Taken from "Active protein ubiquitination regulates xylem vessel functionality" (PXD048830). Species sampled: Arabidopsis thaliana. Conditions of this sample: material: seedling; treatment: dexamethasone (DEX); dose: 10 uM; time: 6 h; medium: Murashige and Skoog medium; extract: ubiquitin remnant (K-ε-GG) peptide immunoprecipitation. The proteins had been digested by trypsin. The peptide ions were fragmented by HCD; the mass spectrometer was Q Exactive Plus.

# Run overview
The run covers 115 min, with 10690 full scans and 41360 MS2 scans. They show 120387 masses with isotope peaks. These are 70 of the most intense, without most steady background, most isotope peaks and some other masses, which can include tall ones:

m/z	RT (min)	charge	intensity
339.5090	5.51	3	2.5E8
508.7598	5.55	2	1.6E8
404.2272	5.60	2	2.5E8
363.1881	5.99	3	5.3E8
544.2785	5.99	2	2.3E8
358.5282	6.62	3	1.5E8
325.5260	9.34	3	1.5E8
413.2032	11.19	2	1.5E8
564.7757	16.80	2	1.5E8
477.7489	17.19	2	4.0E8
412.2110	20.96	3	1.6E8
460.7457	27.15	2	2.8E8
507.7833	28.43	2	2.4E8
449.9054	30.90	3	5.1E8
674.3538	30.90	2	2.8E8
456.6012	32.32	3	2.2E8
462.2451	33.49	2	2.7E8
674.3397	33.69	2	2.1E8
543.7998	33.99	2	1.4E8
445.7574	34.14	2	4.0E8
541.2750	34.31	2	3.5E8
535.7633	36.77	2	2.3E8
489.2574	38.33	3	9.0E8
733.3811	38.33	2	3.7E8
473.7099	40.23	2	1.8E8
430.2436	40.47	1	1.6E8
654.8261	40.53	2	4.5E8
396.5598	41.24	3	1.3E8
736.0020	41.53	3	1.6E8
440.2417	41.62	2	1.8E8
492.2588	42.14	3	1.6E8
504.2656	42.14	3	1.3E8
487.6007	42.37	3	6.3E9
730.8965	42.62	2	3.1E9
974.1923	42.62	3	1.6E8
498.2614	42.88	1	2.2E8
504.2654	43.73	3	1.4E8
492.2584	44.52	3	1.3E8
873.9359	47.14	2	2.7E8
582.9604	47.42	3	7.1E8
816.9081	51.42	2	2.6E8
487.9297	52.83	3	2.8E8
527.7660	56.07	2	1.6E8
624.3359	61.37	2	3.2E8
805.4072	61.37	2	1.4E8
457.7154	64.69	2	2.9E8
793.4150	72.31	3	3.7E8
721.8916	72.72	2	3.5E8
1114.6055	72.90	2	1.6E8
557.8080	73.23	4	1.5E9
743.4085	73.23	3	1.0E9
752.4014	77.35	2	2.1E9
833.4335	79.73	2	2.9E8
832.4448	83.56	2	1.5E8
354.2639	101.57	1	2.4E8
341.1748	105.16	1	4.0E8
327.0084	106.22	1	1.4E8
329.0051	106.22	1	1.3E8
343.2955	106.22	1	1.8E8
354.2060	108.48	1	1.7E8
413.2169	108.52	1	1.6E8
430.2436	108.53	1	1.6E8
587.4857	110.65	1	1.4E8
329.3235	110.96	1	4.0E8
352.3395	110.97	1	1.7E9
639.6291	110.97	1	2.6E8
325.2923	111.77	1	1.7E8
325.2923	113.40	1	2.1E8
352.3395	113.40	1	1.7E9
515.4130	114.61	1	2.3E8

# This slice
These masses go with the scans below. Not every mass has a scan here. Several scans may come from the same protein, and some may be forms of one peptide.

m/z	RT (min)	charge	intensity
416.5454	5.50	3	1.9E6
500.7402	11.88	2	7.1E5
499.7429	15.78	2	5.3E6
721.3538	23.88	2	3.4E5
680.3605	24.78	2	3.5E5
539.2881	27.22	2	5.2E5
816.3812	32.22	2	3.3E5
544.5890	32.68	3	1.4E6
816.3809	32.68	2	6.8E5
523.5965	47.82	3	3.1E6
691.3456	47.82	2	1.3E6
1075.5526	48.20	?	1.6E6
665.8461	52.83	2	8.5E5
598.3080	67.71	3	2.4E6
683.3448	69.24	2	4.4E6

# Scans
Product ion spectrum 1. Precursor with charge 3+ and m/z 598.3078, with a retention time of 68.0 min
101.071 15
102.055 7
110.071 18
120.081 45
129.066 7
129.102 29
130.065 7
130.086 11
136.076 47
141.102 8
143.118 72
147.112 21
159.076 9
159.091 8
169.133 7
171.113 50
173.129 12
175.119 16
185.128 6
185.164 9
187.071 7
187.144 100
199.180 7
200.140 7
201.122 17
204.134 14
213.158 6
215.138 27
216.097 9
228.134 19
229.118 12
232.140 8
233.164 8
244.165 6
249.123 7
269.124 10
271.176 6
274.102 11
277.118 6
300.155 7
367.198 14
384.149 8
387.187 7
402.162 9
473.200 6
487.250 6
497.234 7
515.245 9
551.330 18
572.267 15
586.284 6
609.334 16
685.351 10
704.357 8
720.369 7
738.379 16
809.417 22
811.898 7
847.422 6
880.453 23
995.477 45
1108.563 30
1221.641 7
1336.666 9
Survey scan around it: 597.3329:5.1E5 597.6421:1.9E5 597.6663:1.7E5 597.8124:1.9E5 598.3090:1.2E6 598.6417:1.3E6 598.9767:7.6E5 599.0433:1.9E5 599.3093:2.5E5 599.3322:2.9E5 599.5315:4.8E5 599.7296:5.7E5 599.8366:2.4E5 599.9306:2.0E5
Peak identities: y1 +K = 147.11, y2 +G = 204.13, y3 +Y = 367.20, y4 +K[GG] = 609.33, y5 +E = 738.38, y6 +A = 809.42, y7 +A = 880.45, y8 +D = 995.48, y9 +L = 1108.56, y10 +I = 1221.64, y11 +D = 1336.67, y12++ +A = 704.36, y15++ +GAS = 811.90, y16++ +A = 847.42, b2 +VA = 171.11, b3 +G = 228.13, b7 = 572.27, b8 +I = 685.35, y1-H2O = 129.10, y1-NH3 = 130.09, y5-H2O = 720.37, a2 = 143.12, a3 = 200.14, int. AG-CO = 101.07, int. AG = 129.07, int. AS = 159.08, int. AD = 187.07, int. DI-CO = 201.12, int. GAS = 216.10, int. DI = 229.12, int. SAD = 274.10, int. ADI = 300.16, int. SADI = 387.19, imm. E = 102.06, imm. Y = 136.08
Putative peptide: VAGASADILDAAEK[GG]YGK, probability 0.99

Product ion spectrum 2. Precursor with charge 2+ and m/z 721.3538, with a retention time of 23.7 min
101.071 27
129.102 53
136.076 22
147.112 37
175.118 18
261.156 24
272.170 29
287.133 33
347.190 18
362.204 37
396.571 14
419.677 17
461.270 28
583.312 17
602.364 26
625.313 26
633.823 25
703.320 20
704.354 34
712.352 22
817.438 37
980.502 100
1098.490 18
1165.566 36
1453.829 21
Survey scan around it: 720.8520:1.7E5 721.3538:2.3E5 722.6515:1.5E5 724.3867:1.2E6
Peak identities: y1 +K = 147.11, y3 +AE = 347.19, y5 +DK[GG] = 704.35, y6 +L = 817.44, y7 +Y = 980.50, y10++ +TGQ = 633.82, y1-H2O = 129.10, y10-NH3++ = 625.31, int. TGQ = 287.13, imm. Q = 101.07, imm. Y = 136.08
Putative peptide: SSTGQYLDK[GG]AEK isolated at M+1, probability 0.99

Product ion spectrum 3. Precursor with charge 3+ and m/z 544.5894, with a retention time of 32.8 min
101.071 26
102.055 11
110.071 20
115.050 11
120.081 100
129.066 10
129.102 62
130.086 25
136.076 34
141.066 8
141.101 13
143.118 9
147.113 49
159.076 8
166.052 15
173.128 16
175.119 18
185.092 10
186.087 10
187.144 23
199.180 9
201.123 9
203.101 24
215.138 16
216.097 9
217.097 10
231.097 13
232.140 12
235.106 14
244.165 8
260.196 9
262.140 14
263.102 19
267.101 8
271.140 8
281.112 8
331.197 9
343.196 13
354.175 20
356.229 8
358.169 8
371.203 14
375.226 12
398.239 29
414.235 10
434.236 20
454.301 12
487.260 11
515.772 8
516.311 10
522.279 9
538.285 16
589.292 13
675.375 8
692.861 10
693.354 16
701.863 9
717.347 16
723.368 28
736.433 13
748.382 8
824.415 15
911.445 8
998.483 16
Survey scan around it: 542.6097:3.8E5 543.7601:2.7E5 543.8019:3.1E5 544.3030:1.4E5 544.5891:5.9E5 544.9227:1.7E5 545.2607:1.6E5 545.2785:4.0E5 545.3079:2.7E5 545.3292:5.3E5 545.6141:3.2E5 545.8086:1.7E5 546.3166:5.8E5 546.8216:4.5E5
Peak identities: y1 +K = 147.11, y2 +D = 262.14, y3 +L = 375.23, y4 +Y = 538.29, y6 +GQ = 723.37, y7 +T = 824.42, y8 +S = 911.45, y9 +S = 998.48, b2 +FD = 263.10, y1-H2O = 129.10, y1-NH3 = 130.09, a2 = 235.11, imm. Q = 101.07, imm. E = 102.06, imm. F = 120.08, imm. Y = 136.08
Putative peptide: FDEK[GG]SSTGQYLDK, probability 0.99

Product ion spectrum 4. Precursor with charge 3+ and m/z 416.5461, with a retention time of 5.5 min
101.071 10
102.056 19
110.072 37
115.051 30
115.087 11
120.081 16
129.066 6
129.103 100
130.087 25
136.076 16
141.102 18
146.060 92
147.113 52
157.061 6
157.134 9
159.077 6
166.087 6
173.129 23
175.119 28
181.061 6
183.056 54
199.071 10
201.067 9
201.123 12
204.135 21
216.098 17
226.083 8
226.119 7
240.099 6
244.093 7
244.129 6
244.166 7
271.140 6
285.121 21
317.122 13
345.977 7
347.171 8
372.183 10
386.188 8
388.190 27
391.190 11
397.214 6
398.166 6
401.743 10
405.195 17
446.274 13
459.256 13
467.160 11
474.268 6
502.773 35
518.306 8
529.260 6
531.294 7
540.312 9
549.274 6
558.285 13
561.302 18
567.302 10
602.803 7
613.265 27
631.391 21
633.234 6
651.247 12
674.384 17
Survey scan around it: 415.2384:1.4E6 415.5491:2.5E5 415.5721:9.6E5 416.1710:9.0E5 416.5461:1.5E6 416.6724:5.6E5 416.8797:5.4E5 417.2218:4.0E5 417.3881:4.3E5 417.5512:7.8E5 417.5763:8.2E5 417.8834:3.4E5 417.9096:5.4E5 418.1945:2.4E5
Peak identities: y1 +K = 147.11, y2 +G = 204.14, y3 +K[GG] = 446.27, y4 +D = 561.30, y5 +L = 674.38, y6++ +K = 401.74, y7++ +D = 459.26, y8++ +S = 502.77, b2 +NE = 244.09, y1-H2O = 129.10, y1-NH3 = 130.09, y9-H2O++ = 558.29, b2-H2O = 226.08, a2 = 216.10, imm. E = 102.06
Putative peptide: NESDKLDK[GG]GK, probability 0.99

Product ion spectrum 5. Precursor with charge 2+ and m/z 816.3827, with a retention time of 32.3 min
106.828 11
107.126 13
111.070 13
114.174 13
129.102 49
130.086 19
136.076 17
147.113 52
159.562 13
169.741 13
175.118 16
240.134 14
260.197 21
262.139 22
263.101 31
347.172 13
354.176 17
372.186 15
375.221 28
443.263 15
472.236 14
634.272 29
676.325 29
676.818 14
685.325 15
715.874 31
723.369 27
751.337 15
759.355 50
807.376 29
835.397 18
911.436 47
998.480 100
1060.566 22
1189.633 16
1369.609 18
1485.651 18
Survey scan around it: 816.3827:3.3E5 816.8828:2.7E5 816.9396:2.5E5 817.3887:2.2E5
Same neutral mass as scan 3, in a different charge state. Recurring here: that scan's b2, y1, y2, y3, y6, y8 and y9.
Peak identities: y1 +K = 147.11, y2 +D = 262.14, y3 +L = 375.22, y6 +GQY = 723.37, y8 +ST = 911.44, y9 +S = 998.48, y11++ +EK[GG] = 685.33, b2 +FD = 263.10, b4 +EK[GG] = 634.27, b12 = 1485.65, y1-H2O = 129.10, y1-NH3 = 130.09, y11-H2O++ = 676.33, b11-H2O++ = 676.82, precursor-H2O++ = 807.38, int. EK[GG]-H2O = 354.18, int. EK[GG] = 372.19, imm. Y = 136.08
Putative peptide: FDEK[GG]SSTGQYLDK, probability 0.99

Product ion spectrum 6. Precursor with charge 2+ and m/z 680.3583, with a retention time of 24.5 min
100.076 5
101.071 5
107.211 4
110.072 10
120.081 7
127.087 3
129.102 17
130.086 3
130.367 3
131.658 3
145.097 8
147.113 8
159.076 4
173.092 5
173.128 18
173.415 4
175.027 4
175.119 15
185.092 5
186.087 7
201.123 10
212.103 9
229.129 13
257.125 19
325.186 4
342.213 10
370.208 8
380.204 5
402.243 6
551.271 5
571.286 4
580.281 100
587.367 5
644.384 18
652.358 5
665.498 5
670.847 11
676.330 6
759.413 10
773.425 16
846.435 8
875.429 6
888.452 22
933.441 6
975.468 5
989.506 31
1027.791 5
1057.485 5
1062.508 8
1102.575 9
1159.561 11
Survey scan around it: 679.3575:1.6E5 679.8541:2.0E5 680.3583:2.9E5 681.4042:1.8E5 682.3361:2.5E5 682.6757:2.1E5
Peak identities: y1 +R = 175.12, y4 +GLK[GG] = 587.37, y5 +G = 644.38, y6 +E = 773.43, y7 +D = 888.45, y8 +T = 989.51, y9 +L = 1102.58, b3 +AGG = 186.09, b4 +A = 257.13, b5 +L = 370.21, a2 = 101.07, a4 = 229.13, a5 = 342.21, precursor-H2O++ = 670.85
Putative peptide: AGGALTDEGGLK[GG]R isolated at M+1, probability 0.99

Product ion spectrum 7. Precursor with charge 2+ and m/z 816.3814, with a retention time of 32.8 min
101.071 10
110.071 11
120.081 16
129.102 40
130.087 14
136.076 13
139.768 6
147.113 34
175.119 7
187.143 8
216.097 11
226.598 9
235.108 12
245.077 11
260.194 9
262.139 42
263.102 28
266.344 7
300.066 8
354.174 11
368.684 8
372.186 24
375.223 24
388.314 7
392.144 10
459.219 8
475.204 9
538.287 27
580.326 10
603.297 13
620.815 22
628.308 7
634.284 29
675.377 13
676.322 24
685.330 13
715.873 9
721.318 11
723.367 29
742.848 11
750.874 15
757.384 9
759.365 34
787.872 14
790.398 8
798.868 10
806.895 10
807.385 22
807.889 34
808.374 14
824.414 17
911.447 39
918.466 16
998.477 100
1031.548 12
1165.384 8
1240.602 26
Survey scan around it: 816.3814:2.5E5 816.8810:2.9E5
The same neutral mass as scan 3, at another charge and at about the same time. Shared peaks include that scan's y1, y2, y3, y4, y6, y7, y8 and y9.
Peak identities: y1 +K = 147.11, y2 +D = 262.14, y3 +L = 375.22, y4 +Y = 538.29, y6 +GQ = 723.37, y7 +T = 824.41, y8 +S = 911.45, y9 +S = 998.48, y10 +K[GG] = 1240.60, y10++ = 620.82, y11++ +E = 685.33, y12++ +D = 742.85, b2 +FD = 263.10, b3 +E = 392.14, b4 +K[GG] = 634.28, b5 +S = 721.32, y1-H2O = 129.10, y1-NH3 = 130.09, y11-H2O++ = 676.32, b8-NH3++ = 475.20, a2 = 235.11, precursor-H2O++ = 807.39, int. DE = 245.08, int. EK[GG]-H2O = 354.17, int. EK[GG] = 372.19, int. EK[GG]S = 459.22, imm. Q = 101.07, imm. F = 120.08, imm. Y = 136.08, precursor-H2O++ M+1 = 807.89
Putative peptide: FDEK[GG]SSTGQYLDK, probability 0.99

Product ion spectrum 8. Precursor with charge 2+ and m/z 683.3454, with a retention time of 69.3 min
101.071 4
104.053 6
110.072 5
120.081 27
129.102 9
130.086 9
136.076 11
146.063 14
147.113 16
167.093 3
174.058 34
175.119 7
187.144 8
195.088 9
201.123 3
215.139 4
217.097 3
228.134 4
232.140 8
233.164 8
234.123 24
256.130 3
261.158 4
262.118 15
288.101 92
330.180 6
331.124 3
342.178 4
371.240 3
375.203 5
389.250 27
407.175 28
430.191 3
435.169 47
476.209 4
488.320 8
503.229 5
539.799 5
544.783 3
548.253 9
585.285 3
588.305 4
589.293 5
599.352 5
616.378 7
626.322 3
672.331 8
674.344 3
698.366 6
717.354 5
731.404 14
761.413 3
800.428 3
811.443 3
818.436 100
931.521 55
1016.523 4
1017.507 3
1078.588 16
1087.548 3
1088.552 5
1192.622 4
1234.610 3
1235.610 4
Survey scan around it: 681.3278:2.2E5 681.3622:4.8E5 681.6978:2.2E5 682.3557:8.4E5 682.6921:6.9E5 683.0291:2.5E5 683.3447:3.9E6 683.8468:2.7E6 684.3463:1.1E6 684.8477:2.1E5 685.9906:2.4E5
Peak identities: y1 +K = 147.11, y2 +K[GG] = 389.25, y3 +V = 488.32, y4 +Q = 616.38, y5 +D = 731.40, y6 +S = 818.44, y7 +I = 931.52, y8 +F = 1078.59, y8++ = 539.80, y9 +N = 1192.62, b1 +[Acetyl]-M = 174.06, b2 +N = 288.10, b3 +F = 435.17, b4 +I = 548.25, y1-H2O = 129.10, y1-NH3 = 130.09, y2-H2O = 371.24, y4-NH3 = 599.35, y6-H2O = 800.43, y9-NH3++ = 588.31, a1 = 146.06, a3 = 407.18, precursor-H2O++ = 674.34, int. IS = 201.12, int. QV = 228.13, int. FI-CO = 233.16, int. NF-CO = 234.12, int. FI = 261.16, int. NF = 262.12, int. SDQ = 331.12, int. NFI = 375.20, int. SDQV = 430.19, imm. Q = 101.07, imm. M = 104.05, imm. F = 120.08
Putative peptide: [Acetyl]-MNFISDQVK[GG]K, probability 0.99

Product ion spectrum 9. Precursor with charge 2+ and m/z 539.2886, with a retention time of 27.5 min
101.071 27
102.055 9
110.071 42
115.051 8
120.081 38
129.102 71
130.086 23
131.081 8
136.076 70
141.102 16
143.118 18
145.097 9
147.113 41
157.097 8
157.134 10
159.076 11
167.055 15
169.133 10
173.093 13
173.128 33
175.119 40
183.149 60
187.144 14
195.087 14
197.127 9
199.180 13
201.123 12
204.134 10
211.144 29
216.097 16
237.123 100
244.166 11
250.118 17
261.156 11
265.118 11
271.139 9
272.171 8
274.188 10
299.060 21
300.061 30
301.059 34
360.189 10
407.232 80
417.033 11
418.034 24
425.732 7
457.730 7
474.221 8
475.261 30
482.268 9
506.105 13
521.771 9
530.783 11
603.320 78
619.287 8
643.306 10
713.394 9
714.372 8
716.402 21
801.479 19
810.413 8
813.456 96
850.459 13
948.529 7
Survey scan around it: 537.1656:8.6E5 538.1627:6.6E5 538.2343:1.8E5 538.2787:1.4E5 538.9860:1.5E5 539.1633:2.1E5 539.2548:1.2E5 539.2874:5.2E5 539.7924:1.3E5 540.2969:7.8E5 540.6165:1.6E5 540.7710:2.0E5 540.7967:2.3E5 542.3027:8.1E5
Peak identities: y1 +R = 175.12, y7 = 716.40, y8 +P = 813.46, y8++ = 407.23, b2 +TY = 265.12, b4 +PI = 475.26, b5 +Q = 603.32, b6-NH3 = 643.31, a2 = 237.12, imm. Q = 101.07, imm. Y = 136.08
Putative peptide: TYPIQGATAR, probability 0.99

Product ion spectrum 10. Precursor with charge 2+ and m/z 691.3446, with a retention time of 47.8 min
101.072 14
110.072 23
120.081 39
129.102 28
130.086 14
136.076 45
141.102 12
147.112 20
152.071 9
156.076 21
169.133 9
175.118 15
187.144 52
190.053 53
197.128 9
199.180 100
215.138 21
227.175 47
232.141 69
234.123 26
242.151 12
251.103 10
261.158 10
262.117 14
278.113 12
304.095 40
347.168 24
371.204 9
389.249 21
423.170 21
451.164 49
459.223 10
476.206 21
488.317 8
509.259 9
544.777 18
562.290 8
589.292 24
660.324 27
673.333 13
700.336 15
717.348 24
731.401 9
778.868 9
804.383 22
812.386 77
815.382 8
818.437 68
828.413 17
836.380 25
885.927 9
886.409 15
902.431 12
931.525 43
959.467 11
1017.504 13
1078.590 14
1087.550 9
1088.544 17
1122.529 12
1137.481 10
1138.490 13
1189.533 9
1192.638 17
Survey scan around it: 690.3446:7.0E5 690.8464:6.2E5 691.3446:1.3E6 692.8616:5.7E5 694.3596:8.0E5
Relative to scan 8, the neutral mass is about 16.00 Da heavier. Recurring here: scan 8's y1, y2, y3, y5, y6, y7, y8 and y9. Shifted by that mass: that scan's b1 to 190.05, b2 to 304.10, b3 to 451.16.
Peak identities: y1 +K = 147.11, y2 +K[GG] = 389.25, y3 +V = 488.32, y5 +DQ = 731.40, y6 +S = 818.44, y7 +I = 931.53, y8 +F = 1078.59, y9 +N = 1192.64, b1 +[Acetyl]-M[Oxidation] = 190.05, b2 +N = 304.10, b3 +F = 451.16, y1-H2O = 129.10, y1-NH3 = 130.09, a3 = 423.17, imm. Q = 101.07, imm. F = 120.08
Putative peptide: [Acetyl]-M[Oxidation]NFISDQVK[GG]K, probability 0.99

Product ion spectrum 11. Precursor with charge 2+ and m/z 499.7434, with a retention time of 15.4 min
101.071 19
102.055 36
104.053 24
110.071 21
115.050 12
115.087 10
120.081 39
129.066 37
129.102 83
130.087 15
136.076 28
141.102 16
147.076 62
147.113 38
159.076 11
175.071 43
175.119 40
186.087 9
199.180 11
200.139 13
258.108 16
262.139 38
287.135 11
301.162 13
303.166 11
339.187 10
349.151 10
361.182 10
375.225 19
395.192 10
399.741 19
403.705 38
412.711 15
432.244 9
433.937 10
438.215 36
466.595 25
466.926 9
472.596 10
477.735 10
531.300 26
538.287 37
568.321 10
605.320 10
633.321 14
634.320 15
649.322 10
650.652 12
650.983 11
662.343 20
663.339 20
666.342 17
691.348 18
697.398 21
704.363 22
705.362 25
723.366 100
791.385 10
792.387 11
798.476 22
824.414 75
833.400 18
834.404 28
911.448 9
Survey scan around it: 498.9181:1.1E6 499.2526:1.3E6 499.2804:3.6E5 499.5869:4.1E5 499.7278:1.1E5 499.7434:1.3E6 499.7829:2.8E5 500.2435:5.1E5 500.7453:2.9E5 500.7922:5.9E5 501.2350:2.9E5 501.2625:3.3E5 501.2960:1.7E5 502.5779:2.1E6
Relative to scan 3, this peptide measures about 633.27 Da lighter. Recurring here: scan 3's y1, y2, y3, y4, y6, y7 and y8.
Peak identities: y1 +K = 147.11, y2 +D = 262.14, y3 +L = 375.23, y4 +Y = 538.29, y5 +Q = 666.34, y6 +G = 723.37, y7 +T = 824.41, y7++ = 412.71, y8 +S = 911.45, b2 +SS = 175.07, y1-H2O = 129.10, y1-NH3 = 130.09, y5-NH3 = 649.32, y6-H2O = 705.36, y7-H2O++ = 403.71, b3-H2O = 258.11, a2 = 147.08, int. TG = 159.08, int. GQ = 186.09, int. TGQ = 287.14, int. GQY = 349.15, imm. Q = 101.07, imm. Y = 136.08
Putative peptide: SSTGQYLDK, probability 0.99

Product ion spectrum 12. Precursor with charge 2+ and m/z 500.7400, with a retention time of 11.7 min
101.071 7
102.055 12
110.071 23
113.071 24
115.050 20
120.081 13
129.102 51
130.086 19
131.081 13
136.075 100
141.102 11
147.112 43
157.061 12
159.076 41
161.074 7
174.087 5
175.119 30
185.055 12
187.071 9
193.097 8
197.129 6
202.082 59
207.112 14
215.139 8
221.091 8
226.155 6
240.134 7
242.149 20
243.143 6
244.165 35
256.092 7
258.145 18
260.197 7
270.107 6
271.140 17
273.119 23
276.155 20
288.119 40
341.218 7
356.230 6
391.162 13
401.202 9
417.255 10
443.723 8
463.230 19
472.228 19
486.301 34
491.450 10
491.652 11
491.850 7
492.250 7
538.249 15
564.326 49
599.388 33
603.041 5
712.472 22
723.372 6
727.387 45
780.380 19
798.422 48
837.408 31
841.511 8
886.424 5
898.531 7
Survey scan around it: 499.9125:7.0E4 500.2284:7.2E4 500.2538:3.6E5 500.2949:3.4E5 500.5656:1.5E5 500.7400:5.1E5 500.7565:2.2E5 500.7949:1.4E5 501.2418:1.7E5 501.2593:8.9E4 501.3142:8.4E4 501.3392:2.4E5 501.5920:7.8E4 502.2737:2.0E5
Peak identities: y1 +K = 147.11, y2 +E = 276.16, y4 +FD = 538.25, y5 +K[GG] = 780.38, y6 +G = 837.41, b2 +YG = 221.09, b3 +K[GG] = 463.23, y1-H2O = 129.10, y1-NH3 = 130.09, y2-H2O = 258.15, a2 = 193.10, imm. E = 102.06, imm. F = 120.08, imm. Y = 136.08
Putative peptide: YGK[GG]FDEK, probability 0.99

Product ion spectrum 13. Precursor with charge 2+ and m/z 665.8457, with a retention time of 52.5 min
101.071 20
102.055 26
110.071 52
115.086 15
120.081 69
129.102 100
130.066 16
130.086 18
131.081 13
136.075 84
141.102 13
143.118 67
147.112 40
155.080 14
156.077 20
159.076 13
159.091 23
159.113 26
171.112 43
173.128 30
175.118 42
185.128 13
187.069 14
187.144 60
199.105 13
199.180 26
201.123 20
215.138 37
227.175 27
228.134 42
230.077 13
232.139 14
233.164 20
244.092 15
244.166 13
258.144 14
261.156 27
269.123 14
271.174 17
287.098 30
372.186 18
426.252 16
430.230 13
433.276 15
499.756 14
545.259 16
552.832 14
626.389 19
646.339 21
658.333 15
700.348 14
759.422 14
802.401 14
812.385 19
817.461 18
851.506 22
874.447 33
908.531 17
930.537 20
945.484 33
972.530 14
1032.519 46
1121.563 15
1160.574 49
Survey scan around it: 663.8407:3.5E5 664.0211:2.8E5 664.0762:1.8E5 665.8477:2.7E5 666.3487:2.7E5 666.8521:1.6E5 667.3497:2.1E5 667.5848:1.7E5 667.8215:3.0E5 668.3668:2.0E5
Against scan 1, this peptide measures about 462.22 Da lighter. Recurring here: scan 1's b2, b3 and y1. Moved by the same mass: scan 1's y9 to 646.34 (y6 here), y10 to 759.42 (y7 here), y11 to 874.45 (y8 here).
Peak identities: y1 +K = 147.11, y6 = 646.34, y7 +I = 759.42, y8 +D = 874.45, y9 +A = 945.48, y10 +S = 1032.52, y12 +GA = 1160.57, b2 +VA = 171.11, b3 +G = 228.13, y1-H2O = 129.10, y1-NH3 = 130.09, y2-H2O = 258.14, a2 = 143.12, imm. E = 102.06
Putative peptide: VAGASADILDAAEK, probability 0.99

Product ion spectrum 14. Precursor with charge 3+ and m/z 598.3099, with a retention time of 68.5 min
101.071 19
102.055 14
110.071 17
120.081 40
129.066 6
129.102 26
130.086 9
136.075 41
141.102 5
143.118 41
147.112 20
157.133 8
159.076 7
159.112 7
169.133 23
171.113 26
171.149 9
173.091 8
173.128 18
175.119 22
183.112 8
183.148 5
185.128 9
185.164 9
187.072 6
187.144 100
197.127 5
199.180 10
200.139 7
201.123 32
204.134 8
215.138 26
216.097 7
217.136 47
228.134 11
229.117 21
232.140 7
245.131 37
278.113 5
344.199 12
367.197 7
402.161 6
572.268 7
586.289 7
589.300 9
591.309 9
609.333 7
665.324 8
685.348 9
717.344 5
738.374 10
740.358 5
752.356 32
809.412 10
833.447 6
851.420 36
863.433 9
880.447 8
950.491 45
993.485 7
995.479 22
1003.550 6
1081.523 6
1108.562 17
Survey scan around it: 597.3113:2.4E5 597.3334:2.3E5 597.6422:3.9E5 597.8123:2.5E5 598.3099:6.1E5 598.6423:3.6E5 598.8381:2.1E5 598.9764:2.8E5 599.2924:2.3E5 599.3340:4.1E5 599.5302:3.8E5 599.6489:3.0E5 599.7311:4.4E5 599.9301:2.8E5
Same precursor as scan 1. The peaks in common include scan 1's y2, y3, y4, y5, y6, y7, y8 and y9.
Peak identities: y1 +K = 147.11, y2 +G = 204.13, y3 +Y = 367.20, y4 +K[GG] = 609.33, y5 +E = 738.37, y6 +A = 809.41, y7 +A = 880.45, y8 +D = 995.48, y9 +L = 1108.56, b2 +VA = 171.11, b3 +G = 228.13, b7 = 572.27, b8 +I = 685.35, y1-H2O = 129.10, y1-NH3 = 130.09, a2 = 143.12, a3 = 200.14, int. GAS = 216.10, imm. E = 102.06, imm. Y = 136.08
Putative peptide: VAGASADILDAAEK[GG]YGK, probability 0.99

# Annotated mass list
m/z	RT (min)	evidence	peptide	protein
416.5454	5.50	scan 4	NESDKLDK[GG]GK	At1g13930
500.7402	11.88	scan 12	YGK[GG]FDEK	At1g13930
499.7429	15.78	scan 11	SSTGQYLDK	At1g13930
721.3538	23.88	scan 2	SSTGQYLDK[GG]AEK isolated at M+1	At1g13930
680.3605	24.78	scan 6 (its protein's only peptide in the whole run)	AGGALTDEGGLK[GG]R isolated at M+1	STP14 (rests on one peptide)
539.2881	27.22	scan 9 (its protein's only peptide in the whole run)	TYPIQGATAR	SRPP (rests on one peptide)
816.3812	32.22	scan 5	FDEK[GG]SSTGQYLDK	At1g13930
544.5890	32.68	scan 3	FDEK[GG]SSTGQYLDK	At1g13930
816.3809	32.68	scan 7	FDEK[GG]SSTGQYLDK	At1g13930
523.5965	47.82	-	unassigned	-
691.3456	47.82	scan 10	[Acetyl]-M[Oxidation]NFISDQVK[GG]K	At1g13930
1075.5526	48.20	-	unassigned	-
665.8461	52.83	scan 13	VAGASADILDAAEK	At1g13930
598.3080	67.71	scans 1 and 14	VAGASADILDAAEK[GG]YGK	At1g13930
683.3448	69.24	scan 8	[Acetyl]-MNFISDQVK[GG]K	At1g13930

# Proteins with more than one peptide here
- Scans 1, 2, 3, 4, 5, 7, 8, 10, 11, 12, 13 and 14: 8 peptides of Nodulin-related protein 2 (At1g13930, Q9XI93). These scans cover residues 1-10 and 57-99 of its 155 residues.